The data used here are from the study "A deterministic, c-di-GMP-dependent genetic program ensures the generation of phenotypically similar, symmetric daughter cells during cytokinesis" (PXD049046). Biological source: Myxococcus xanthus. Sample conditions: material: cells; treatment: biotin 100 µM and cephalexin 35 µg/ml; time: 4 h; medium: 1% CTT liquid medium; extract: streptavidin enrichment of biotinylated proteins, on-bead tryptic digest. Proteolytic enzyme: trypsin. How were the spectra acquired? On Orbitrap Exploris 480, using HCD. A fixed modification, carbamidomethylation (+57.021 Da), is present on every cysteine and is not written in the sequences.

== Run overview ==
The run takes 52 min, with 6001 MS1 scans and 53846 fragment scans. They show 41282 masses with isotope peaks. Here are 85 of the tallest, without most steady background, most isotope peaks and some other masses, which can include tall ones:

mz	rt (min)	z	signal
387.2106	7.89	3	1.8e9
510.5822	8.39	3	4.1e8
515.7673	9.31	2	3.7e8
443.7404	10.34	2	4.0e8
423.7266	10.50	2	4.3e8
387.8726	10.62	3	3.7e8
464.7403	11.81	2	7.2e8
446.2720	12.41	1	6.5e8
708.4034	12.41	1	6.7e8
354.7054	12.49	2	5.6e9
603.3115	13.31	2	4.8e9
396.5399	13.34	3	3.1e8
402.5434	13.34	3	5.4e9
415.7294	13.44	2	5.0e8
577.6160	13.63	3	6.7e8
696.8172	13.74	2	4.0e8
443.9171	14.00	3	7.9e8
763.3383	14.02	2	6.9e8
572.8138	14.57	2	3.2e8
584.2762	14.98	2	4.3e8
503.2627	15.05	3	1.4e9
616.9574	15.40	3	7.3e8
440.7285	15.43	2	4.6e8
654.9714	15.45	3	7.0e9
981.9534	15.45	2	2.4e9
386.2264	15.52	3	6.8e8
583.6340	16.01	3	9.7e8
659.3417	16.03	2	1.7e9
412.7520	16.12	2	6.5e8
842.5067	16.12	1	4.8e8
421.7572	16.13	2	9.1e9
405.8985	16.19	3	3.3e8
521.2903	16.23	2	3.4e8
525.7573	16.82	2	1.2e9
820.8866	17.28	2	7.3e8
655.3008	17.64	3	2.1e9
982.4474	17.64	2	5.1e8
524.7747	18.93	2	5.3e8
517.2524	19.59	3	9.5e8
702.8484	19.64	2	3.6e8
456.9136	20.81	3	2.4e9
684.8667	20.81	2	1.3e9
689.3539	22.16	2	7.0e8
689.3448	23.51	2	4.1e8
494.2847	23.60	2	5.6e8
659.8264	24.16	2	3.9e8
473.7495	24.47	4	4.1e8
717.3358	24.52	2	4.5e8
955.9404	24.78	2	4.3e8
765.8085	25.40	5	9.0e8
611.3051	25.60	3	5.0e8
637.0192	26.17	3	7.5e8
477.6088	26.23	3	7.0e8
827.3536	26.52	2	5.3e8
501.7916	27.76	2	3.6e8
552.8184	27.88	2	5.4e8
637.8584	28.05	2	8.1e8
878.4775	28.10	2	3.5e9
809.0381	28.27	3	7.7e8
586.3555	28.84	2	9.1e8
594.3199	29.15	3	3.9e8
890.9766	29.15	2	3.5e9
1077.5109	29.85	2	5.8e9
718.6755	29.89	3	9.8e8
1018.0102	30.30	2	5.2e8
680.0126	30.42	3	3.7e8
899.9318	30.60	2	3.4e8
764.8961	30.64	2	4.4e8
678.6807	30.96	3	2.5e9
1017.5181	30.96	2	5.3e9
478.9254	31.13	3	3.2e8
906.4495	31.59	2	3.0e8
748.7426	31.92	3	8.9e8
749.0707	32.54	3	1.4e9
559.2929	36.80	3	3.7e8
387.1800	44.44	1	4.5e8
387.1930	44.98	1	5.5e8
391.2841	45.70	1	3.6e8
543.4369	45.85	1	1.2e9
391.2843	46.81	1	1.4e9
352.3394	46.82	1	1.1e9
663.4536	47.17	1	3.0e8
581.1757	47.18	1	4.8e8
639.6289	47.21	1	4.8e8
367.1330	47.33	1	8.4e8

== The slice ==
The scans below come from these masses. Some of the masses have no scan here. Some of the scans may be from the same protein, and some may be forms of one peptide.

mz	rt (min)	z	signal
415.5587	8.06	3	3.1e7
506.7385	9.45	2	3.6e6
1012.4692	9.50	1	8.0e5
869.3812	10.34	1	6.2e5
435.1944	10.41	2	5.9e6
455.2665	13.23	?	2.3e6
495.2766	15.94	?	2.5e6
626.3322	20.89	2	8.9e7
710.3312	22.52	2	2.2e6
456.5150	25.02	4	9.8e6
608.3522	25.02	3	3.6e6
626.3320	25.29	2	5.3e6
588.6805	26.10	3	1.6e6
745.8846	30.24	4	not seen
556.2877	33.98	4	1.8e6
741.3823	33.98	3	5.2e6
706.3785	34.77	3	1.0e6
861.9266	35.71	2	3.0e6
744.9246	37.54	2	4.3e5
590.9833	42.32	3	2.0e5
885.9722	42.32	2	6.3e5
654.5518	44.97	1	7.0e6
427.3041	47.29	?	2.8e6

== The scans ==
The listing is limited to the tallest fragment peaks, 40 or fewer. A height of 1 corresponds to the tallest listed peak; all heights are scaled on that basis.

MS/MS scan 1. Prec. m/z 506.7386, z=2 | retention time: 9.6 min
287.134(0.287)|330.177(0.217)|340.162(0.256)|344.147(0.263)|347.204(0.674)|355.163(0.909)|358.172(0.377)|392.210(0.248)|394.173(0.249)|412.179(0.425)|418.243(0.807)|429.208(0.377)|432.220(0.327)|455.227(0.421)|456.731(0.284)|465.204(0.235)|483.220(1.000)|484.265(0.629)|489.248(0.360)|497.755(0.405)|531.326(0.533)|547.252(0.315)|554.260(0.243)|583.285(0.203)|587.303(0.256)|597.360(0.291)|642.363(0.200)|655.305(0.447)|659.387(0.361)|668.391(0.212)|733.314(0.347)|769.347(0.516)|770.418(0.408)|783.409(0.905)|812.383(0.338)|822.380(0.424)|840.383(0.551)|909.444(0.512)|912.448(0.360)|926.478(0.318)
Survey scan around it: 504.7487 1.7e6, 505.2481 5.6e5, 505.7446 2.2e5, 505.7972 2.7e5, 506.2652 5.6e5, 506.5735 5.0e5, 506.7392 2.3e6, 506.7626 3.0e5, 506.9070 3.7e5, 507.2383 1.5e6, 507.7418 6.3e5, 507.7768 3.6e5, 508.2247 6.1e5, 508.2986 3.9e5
Labelled peaks:
655.305  y8
287.134  b4
358.172  b5 +A
455.227  b6 +P
583.285  b8 +GA
769.347  b10 +EG
840.383  b11 +A
412.179  y5-H2O
483.220  y6-H2O
340.162  b5-H2O
822.380  b11-H2O
330.177  a5
355.163  int(PGAE)
Candidates:
1) ATGGAPGAEGAPG 99%
Protein: Chaperone protein DnaK (dnaK, Q1D7I0)

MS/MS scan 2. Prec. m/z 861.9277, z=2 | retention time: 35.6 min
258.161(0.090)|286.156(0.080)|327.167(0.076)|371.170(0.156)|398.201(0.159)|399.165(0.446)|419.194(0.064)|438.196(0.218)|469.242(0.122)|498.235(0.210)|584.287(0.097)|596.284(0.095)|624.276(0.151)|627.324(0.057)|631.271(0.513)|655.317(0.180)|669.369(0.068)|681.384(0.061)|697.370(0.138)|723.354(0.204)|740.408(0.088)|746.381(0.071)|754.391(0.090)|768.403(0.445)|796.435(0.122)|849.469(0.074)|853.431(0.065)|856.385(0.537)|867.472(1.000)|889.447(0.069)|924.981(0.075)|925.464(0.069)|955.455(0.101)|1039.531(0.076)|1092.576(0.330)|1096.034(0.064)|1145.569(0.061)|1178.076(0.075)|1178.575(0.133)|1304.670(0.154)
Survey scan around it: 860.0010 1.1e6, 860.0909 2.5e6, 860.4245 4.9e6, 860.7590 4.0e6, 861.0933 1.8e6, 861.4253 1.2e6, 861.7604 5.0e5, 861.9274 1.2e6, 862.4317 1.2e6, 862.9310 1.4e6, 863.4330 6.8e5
Labelled peaks:
419.194  y3 +WVD
631.271  y5 +PD
856.385  y7 +PQ
955.455  y8 +V
327.167  b4
398.201  b5 +A
469.242  b6 +A
655.317  b7 +W
768.403  b8 +L
867.472  b9 +V
1092.576  b11 +PQ
1304.670  b13 +PD
849.469  b9-H2O
627.324  a7
740.408  a8
258.161  int(WV-CO)
286.156  int(WV)
399.165  int(PDW)
438.196  int(PQPD)
498.235  int(PDWV)
584.287  int(PTGAAW)
624.276  int(PQPDW)
Candidates:
1) APTGAAWLVPQPDWVD 99%
Protein: Uncharacterized protein (MXAN_7136, Q1CWH4)

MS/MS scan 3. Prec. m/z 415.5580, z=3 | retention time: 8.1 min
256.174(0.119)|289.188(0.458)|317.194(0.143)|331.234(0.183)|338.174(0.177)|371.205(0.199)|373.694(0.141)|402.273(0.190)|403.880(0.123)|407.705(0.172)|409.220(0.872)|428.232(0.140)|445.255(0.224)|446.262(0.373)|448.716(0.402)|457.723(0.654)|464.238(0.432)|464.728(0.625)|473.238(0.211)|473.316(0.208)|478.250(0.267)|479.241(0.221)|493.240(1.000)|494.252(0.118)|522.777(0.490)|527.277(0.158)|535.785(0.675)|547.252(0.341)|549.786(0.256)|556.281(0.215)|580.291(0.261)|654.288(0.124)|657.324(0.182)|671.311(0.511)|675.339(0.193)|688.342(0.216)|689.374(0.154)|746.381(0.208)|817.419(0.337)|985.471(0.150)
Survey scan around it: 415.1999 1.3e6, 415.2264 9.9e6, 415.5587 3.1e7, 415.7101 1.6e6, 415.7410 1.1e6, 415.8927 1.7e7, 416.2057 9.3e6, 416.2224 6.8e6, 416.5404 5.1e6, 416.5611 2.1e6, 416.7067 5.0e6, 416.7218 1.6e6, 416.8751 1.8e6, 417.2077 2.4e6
Labelled peaks:
331.234  y3 +AIK
446.262  y4 +D
689.374  y6 +DK
409.220  y7 2+ +Q
256.174  b2 +VR
371.205  b3 +D
428.232  b4 +G
556.281  b5 +Q
671.311  b6 +D
457.723  b8 2+ +KD
985.471  b9 +A
493.240  b9 2+
549.786  b10 2+ +I
654.288  b6-NH3
448.716  b8-H2O 2+
Candidates:
1) VRDGQDKDAIK 99%
Protein: Chaperone protein DnaK (dnaK, Q1D7I0)

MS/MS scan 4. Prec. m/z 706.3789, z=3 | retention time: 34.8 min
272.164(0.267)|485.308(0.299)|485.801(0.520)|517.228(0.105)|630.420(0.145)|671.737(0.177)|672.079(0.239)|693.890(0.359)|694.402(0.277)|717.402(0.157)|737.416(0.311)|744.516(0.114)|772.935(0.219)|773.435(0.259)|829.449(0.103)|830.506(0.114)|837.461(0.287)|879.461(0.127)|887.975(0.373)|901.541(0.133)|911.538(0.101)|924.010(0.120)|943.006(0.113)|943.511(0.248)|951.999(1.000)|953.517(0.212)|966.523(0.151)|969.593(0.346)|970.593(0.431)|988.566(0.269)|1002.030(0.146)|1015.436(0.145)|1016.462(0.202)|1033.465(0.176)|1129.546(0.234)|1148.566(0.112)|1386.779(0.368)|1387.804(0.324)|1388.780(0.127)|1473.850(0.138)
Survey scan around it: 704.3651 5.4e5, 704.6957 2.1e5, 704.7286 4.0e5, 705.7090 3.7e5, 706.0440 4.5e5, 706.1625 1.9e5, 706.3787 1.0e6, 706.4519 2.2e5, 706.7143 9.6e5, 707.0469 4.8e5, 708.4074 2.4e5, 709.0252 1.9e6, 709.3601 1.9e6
Labelled peaks:
717.402  y5
830.506  y6 +L
901.541  y7 +A
988.566  y8 +S
1386.779  y12
693.890  y12 2+
737.416  y13 2+ +S
772.935  y14 2+ +A
837.461  y15 2+ +E
887.975  y16 2+ +T
951.999  y18 2+ +GA
272.164  b3 +TIG
879.461  y16-NH3 2+
943.006  y18-H2O 2+
943.511  y18-NH3 2+
773.435  y14 2+ isotope
Candidates:
1) TIGATEASPTSLSALLDRWK 99%
Protein: Uncharacterized protein (MXAN_7136, Q1CWH4)

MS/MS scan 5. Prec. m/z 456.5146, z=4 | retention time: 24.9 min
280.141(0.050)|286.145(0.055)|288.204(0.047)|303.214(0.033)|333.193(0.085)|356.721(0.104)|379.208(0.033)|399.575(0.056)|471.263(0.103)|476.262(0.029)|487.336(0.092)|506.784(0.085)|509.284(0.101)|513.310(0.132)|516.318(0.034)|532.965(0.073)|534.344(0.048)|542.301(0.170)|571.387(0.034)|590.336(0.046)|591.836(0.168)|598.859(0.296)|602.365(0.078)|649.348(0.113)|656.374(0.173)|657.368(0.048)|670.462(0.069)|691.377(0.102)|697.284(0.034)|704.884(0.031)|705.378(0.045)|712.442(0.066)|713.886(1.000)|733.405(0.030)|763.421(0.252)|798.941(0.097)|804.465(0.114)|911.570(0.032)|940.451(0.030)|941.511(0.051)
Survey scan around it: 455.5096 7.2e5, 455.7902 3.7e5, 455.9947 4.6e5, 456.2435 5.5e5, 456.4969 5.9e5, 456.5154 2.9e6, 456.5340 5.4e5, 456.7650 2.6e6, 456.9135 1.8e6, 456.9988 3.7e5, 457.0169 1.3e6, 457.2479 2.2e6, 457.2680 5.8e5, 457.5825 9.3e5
Labelled peaks:
303.214  y2 +KR
487.336  y4 +AI
602.365  y5 +D
911.570  y8 +PVL
534.344  y9 2+ +R
598.859  y10 2+ +E
399.575  y10 3+
656.374  y11 2+ +D
713.886  y12 2+ +D
476.262  y12 3+
763.421  y13 2+ +V
509.284  y13 3+
798.941  y14 2+ +A
532.965  y14 3+
704.884  y12-H2O 2+
705.378  y12-NH3 2+
Candidates:
1) LLAVDDERPVLDAIKR 99%
Protein: Response regulator (BHS09_05610, A0A4Y6AXJ5)

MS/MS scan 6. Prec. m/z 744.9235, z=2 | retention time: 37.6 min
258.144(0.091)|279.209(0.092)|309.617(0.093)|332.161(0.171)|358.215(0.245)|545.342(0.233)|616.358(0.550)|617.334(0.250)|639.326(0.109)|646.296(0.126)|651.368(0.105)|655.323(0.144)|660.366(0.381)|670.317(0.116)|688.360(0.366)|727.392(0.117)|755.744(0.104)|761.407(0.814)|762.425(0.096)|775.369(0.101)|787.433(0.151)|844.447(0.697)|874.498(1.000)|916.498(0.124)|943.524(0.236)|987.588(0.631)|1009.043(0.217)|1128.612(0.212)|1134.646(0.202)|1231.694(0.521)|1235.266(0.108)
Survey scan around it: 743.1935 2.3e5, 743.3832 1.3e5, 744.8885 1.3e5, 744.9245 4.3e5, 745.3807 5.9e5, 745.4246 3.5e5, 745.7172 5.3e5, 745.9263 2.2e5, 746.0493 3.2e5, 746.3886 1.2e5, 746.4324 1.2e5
Labelled peaks:
545.342  y5
660.366  y6 +D
761.407  y7 +T
874.498  y8 +L
987.588  y9 +L
1134.646  y10 +F
1231.694  y11 +P
616.358  y11 2+
258.144  b3 +GLS
358.215  y3-NH3
651.368  y12-NH3 2+
332.161  int(SPF)
Candidates:
1) GLSPFLLTDAVLSR 99%
Protein: Isochorismatase family protein (HNV28_26630, A0A7Y4IMC8)
Likely also present: GFETATVSEALGQVGVALDVDR (3+), giving y6 688.360, y7 787.433, y8 844.447, y9 943.524

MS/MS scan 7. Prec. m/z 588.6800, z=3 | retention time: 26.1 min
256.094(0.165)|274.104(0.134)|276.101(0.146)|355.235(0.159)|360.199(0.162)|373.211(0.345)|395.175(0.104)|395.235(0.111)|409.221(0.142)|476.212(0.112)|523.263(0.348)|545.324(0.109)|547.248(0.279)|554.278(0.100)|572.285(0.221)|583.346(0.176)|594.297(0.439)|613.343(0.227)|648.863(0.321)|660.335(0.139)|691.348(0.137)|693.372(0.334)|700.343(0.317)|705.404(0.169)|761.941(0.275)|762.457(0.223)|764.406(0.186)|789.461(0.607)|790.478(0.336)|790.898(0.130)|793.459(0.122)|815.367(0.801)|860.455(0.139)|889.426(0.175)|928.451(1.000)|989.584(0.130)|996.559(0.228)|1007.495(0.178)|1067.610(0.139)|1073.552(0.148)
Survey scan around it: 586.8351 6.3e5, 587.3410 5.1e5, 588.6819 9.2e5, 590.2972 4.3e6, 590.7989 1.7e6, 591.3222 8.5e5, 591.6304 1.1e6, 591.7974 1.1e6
Labelled peaks:
373.211  y3 +PEK
583.346  y5 +PI
1067.610  y10
613.343  y12 2+ +SA
648.863  y13 2+ +A
705.404  y14 2+ +L
761.941  y15 2+ +L
355.235  b3 +LQL
Candidates:
1) LQLLASAAGDIKPIPEK 99%
Protein: Aldolase (HNV28_12545, A0A7Y4IH28)
Likely also present: TFIDQYFSR (2+), giving y3 409.221, y4 572.285, y5 700.343, y6 815.367, y7 928.451

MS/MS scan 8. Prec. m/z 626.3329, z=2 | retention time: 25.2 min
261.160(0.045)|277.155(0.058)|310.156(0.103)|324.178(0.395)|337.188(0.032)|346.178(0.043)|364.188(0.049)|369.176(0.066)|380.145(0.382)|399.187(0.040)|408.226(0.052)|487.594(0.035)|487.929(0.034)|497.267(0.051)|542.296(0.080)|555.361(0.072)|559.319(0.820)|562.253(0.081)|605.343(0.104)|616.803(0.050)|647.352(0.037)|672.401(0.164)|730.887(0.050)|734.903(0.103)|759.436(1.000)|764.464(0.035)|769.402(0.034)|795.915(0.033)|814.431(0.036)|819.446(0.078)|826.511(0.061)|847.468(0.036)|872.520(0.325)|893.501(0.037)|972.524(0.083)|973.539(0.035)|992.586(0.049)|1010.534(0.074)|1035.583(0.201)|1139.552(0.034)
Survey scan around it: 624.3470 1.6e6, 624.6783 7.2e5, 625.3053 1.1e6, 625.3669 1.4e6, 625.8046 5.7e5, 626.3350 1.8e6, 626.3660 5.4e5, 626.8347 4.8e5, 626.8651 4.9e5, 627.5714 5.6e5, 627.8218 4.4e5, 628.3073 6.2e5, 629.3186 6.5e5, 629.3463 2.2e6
Labelled peaks:
559.319  y5
672.401  y6 +I
759.436  y7 +S
872.520  y8 +I
1035.583  y9 +Y
380.145  b3 +SEY
542.296  y5-NH3
562.253  b5-H2O
277.155  int(YI)
346.178  int(YIS-H2O)
364.188  int(YIS)
Candidates:
1) SEYISIPSLSR 99%
Protein: Uncharacterized protein (MXAN_7136, Q1CWH4)

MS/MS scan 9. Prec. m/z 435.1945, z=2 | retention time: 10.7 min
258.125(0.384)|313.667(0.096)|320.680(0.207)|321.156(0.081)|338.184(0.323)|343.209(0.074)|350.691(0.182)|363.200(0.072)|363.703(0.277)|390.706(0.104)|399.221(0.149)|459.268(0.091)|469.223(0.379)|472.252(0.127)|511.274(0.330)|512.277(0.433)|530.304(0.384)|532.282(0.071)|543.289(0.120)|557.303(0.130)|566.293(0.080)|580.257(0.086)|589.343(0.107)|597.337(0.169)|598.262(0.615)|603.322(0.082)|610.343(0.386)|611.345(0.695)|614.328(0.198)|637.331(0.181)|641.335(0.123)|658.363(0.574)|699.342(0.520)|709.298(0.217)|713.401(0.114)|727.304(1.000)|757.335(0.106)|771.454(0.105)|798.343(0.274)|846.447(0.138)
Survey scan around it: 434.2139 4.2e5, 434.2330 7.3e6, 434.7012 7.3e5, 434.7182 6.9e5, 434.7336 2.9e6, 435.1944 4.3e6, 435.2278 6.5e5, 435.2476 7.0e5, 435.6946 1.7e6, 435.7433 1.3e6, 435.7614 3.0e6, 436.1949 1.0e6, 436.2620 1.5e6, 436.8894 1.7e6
Labelled peaks:
338.184  y2 +YR
469.223  y3 +M
598.262  y4 +E
727.304  y5 +E
798.343  y6 +A
321.156  y2-NH3
580.257  y4-H2O
709.298  y5-H2O
Candidates:
1) AAEEMYR 99%
Protein: Chaperone protein DnaK (dnaK, Q1D7I0)

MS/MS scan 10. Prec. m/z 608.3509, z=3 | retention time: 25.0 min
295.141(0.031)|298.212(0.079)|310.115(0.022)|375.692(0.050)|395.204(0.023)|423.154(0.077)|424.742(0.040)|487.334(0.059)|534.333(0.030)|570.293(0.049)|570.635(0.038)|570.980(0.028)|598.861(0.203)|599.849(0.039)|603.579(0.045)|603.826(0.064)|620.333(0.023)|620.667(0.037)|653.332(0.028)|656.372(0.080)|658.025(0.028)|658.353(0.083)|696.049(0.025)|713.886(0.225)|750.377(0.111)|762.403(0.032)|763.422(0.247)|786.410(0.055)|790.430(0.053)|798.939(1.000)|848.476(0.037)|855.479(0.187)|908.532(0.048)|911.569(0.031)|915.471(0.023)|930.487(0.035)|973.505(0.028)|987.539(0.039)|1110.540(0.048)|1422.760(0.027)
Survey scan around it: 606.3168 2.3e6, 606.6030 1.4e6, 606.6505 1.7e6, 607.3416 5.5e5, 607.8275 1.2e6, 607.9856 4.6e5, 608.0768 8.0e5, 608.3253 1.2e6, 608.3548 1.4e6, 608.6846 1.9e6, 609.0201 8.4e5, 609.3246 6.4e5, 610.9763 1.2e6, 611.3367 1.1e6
The same neutral mass as scan 5, in a different charge state and at about the same time. Shared peaks include that scan's y4, y8, y9 2+, y10 2+, y11 2+, y12 2+, y13 2+ and y14 2+.
Labelled peaks:
487.334  y4
911.569  y8
534.333  y9 2+ +R
598.861  y10 2+ +E
656.372  y11 2+ +D
713.886  y12 2+ +D
763.422  y13 2+ +V
798.939  y14 2+ +A
855.479  y15 2+ +L
298.212  b3 +LLA
790.430  y14-NH3 2+
Candidates:
1) LLAVDDERPVLDAIKR 99%
Protein: Response regulator (BHS09_05610, A0A4Y6AXJ5)

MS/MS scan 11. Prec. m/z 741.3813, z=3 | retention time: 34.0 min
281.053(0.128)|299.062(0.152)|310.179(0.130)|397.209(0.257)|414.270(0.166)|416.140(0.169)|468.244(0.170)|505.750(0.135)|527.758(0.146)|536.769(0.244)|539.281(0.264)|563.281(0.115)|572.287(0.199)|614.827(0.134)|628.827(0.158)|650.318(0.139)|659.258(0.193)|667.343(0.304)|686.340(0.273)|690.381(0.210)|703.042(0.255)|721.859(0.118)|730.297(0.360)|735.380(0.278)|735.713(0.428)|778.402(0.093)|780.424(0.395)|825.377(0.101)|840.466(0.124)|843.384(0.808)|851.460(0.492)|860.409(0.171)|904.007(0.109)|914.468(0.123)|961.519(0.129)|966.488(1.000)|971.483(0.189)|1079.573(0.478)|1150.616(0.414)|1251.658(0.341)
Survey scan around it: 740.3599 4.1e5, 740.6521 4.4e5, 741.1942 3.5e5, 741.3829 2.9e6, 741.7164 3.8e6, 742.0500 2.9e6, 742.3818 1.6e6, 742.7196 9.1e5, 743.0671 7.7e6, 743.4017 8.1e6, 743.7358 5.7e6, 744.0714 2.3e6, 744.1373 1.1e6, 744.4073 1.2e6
Labelled peaks:
310.179  y2 +YK
397.209  y3 +S
468.244  y4 +A
539.281  y5 +A
667.343  y6 +Q
780.424  y7 +L
851.460  y8 +A
966.488  y9 +D
1079.573  y10 +L
1150.616  y11 +A
1251.658  y12 +T
690.381  y13 2+ +K
904.007  y17 2+
961.519  y18 2+ +D
703.042  y20 3+ +GQ
416.140  b4
659.258  b6 +KD
730.297  b7 +A
843.384  b8 +I
971.483  b9 +K
536.769  b10 2+ +T
572.287  b11 2+ +A
628.827  b12 2+ +L
686.340  b13 2+ +D
721.859  b14 2+ +A
778.402  b15 2+ +L
650.318  y6-NH3
825.377  b8-H2O
527.758  b10-H2O 2+
563.281  b11-H2O 2+
735.380  prec-H2O 3+
735.713  prec-NH3 3+
414.270  int(AIKT)
Candidates:
1) DGQDKDAIKTALDALQAASYK 99%
Protein: Chaperone protein DnaK (dnaK, Q1D7I0)

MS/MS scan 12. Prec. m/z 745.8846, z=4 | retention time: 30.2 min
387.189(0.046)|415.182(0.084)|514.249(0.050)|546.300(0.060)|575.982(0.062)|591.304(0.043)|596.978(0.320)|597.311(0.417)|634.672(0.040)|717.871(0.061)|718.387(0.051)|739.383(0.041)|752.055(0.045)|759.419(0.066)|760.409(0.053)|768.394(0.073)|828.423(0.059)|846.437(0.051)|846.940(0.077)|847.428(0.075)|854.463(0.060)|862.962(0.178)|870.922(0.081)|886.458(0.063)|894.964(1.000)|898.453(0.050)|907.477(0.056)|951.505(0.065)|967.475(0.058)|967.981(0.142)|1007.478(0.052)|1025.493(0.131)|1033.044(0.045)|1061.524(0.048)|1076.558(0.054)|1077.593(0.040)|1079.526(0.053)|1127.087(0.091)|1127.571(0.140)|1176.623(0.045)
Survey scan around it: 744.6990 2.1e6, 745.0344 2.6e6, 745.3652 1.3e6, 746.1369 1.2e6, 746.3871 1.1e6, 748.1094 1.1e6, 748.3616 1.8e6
Labelled peaks:
768.394  y13 2+
846.437  y15 2+ +GV
894.964  y16 2+ +P
596.978  y16 3+
951.505  y17 2+ +I
634.672  y17 3+
1033.044  y18 2+ +Y
1076.558  y19 2+ +S
1127.087  y20 2+ +T
1176.623  y21 2+ +V
387.189  b4
1079.526  b10
898.453  b25 3+
862.962  y16-CH4SO 2+
886.458  y16-NH3 2+
1061.524  b10-H2O
415.182  int(N[Deamidated]GIE)
597.311  y16 3+ isotope
846.940  y15 2+ isotope
Candidates:
1) LTN[Deamidated]GIEVTSYIPGVGHNLQEHSVVM[Oxidation]IR 75%
Protein: Small ribosomal subunit protein uS12 (rpsL, Q8KRD1), if the peptide is right

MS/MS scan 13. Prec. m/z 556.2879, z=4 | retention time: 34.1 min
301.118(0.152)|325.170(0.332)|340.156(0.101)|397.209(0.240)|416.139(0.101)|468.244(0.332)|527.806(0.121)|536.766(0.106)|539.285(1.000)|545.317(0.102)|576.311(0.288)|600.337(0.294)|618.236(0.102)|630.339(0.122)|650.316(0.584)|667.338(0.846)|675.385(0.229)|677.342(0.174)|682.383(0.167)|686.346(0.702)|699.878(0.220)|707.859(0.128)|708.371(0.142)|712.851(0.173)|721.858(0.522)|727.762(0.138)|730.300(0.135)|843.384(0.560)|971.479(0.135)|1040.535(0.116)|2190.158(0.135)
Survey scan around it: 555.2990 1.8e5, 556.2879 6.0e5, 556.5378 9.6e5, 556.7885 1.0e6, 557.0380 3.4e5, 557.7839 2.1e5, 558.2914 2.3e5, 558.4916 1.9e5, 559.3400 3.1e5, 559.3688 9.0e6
The same neutral mass as scan 11, at another charge and at about the same time. Recurring here: that scan's b9, b10 2+, b13 2+, b14 2+, y3, y4, y5 and y6.
Labelled peaks:
397.209  y3 +SYK
468.244  y4 +A
539.285  y5 +A
667.338  y6 +Q
301.118  b3 +DGQ
416.139  b4 +D
730.300  b7 +KDA
843.384  b8 +I
971.479  b9 +K
536.766  b10 2+ +T
686.346  b13 2+ +ALD
721.858  b14 2+ +A
650.316  y6-NH3
325.170  y6-H2O 2+
677.342  b13-H2O 2+
712.851  b14-H2O 2+
Candidates:
1) DGQDKDAIKTALDALQAASYK 99%
Protein: Chaperone protein DnaK (dnaK, Q1D7I0)

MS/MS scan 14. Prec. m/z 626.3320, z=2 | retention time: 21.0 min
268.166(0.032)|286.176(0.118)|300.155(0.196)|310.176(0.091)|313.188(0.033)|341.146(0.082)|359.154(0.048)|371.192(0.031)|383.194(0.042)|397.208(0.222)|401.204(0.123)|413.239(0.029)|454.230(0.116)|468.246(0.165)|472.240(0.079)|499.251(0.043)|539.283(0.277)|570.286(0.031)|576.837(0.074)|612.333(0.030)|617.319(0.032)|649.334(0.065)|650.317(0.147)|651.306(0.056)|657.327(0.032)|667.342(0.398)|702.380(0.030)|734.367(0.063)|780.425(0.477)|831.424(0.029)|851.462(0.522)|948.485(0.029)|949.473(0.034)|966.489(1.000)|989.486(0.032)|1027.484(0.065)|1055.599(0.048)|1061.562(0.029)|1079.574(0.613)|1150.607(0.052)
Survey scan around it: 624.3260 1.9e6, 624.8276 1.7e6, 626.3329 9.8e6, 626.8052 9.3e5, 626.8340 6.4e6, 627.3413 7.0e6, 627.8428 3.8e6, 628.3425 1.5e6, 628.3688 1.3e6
Relative to scan 11, the neutral mass is about 970.47 Da lighter. The peaks in common include that scan's y4, y5, y6, y7, y8, y9, y10 and y11.
Labelled peaks:
310.176  y2 +YK
397.208  y3 +S
468.246  y4 +A
539.283  y5 +A
667.342  y6 +Q
780.425  y7 +L
851.462  y8 +A
966.489  y9 +D
1079.574  y10 +L
1150.607  y11 +A
286.176  b3 +TAL
401.204  b4 +D
472.240  b5 +A
649.334  y6-H2O
650.317  y6-NH3
948.485  y9-H2O
1061.562  y10-H2O
268.166  b3-H2O
383.194  b4-H2O
454.230  b5-H2O
300.155  int(ALD)
313.188  int(ALQ)
371.192  int(ALDA)
413.239  int(LDAL)
Candidates:
1) TALDALQAASYK 99%
Protein: Chaperone protein DnaK (dnaK, Q1D7I0)

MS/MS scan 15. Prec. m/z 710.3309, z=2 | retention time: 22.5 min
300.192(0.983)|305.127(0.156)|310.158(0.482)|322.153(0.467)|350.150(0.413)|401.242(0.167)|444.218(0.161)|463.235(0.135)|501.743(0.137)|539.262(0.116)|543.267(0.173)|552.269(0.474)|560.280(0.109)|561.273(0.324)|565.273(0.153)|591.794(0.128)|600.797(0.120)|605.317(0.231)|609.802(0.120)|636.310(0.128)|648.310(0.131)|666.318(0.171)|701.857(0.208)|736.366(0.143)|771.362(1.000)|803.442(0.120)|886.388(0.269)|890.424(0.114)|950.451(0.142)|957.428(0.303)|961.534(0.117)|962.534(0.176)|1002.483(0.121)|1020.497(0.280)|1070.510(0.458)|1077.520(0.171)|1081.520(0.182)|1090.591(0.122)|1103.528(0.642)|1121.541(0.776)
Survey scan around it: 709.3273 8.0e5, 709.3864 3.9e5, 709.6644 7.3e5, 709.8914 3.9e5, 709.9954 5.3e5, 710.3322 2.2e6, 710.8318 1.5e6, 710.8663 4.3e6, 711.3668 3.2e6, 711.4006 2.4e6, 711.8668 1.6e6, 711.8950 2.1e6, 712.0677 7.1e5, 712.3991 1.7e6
Labelled peaks:
736.366  y6
950.451  y8 +DV
Candidates:
1) K[Biotin]DDVVDAEFR 35%
Protein: Chaperone protein DnaK (dnaK, Q1D7I0), if the peptide is right

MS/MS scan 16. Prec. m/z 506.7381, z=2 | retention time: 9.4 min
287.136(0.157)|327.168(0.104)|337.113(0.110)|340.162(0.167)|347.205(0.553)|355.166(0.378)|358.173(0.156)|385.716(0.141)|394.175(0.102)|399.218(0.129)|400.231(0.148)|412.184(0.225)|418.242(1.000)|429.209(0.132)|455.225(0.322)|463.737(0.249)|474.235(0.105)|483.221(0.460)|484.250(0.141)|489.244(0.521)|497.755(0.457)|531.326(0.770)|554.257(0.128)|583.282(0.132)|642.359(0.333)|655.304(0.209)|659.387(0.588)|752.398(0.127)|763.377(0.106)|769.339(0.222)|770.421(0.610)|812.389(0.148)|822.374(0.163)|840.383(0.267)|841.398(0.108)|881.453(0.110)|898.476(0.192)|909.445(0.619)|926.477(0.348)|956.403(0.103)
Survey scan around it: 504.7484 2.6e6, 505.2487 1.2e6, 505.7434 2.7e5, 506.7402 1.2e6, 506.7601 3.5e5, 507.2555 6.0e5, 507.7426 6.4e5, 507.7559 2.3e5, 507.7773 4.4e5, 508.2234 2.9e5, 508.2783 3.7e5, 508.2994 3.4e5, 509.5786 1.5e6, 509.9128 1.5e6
Same precursor as scan 1 and at about the same time. Shared peaks include scan 1's b4, b5, b6, b8, b10, b11 and y8.
Labelled peaks:
655.304  y8
287.136  b4
358.173  b5 +A
455.225  b6 +P
583.282  b8 +GA
769.339  b10 +EG
840.383  b11 +A
412.184  y5-H2O
483.221  y6-H2O
340.162  b5-H2O
822.374  b11-H2O
812.389  a11
Candidates:
1) ATGGAPGAEGAPG 99%
Protein: Chaperone protein DnaK (dnaK, Q1D7I0)

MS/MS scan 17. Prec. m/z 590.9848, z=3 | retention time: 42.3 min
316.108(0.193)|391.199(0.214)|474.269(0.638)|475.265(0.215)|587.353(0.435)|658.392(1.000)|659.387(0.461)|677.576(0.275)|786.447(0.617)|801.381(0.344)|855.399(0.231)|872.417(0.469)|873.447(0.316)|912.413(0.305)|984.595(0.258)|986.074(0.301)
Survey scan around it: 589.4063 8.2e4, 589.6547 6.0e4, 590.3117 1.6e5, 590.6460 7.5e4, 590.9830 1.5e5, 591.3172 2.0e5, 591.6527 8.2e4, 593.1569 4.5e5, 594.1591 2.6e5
Labelled peaks:
474.269  y4
587.353  y5 +I
658.392  y6 +A
786.447  y7 +Q
801.381  b7
872.417  b8 +A
855.399  b8-NH3
Candidates:
1) QPLAFDEALQAIIDAR 90%
Protein: Uncharacterized protein (MXAN_7136, Q1CWH4)

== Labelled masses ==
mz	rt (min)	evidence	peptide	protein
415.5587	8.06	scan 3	VRDGQDKDAIK	dnaK
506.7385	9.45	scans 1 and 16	ATGGAPGAEGAPG	dnaK
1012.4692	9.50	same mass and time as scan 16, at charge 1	ATGGAPGAEGAPG	dnaK
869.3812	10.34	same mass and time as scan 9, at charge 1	AAEEMYR	dnaK
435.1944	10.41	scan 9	AAEEMYR	dnaK
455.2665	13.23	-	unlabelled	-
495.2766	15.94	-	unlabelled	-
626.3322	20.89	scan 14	TALDALQAASYK	dnaK
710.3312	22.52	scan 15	K[Biotin]DDVVDAEFR (only a guess)	dnaK, if the peptide is right
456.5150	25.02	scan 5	LLAVDDERPVLDAIKR	Response regulator (A0A4Y6AXJ5)
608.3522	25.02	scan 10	LLAVDDERPVLDAIKR	Response regulator (A0A4Y6AXJ5)
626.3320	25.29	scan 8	SEYISIPSLSR	Uncharacterized protein (Q1CWH4)
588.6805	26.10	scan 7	LQLLASAAGDIKPIPEK	Aldolase (A0A7Y4IH28)
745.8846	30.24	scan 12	LTN[Deamidated]GIEVTSYIPGVGHNLQEHSVVM[Oxidation]IR (uncertain)	rpsL, if the peptide is right
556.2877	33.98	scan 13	DGQDKDAIKTALDALQAASYK	dnaK
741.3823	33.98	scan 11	DGQDKDAIKTALDALQAASYK	dnaK
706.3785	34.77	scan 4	TIGATEASPTSLSALLDRWK	Uncharacterized protein (Q1CWH4)
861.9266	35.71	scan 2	APTGAAWLVPQPDWVD	Uncharacterized protein (Q1CWH4)
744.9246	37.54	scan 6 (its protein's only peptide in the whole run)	GLSPFLLTDAVLSR	Isochorismatase family protein (A0A7Y4IMC8) (rests on one peptide)
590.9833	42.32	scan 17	QPLAFDEALQAIIDAR	Uncharacterized protein (Q1CWH4)
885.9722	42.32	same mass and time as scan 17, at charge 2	QPLAFDEALQAIIDAR	Uncharacterized protein (Q1CWH4)
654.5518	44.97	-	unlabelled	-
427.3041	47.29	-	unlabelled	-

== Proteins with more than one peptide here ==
- Scans 1, 3, 9, 11, 13, 14 and 16: 5 peptides of Chaperone protein DnaK (dnaK, Q1D7I0). These scans cover residues 568-610 of its 636 residues. Scan 15 may belong here too.
- Scans 2, 4, 8 and 17: 4 peptides of Uncharacterized protein (MXAN_7136, Q1CWH4). These scans cover residues 144-163, 184-199, 243-253 and 260-275 of its 275 residues.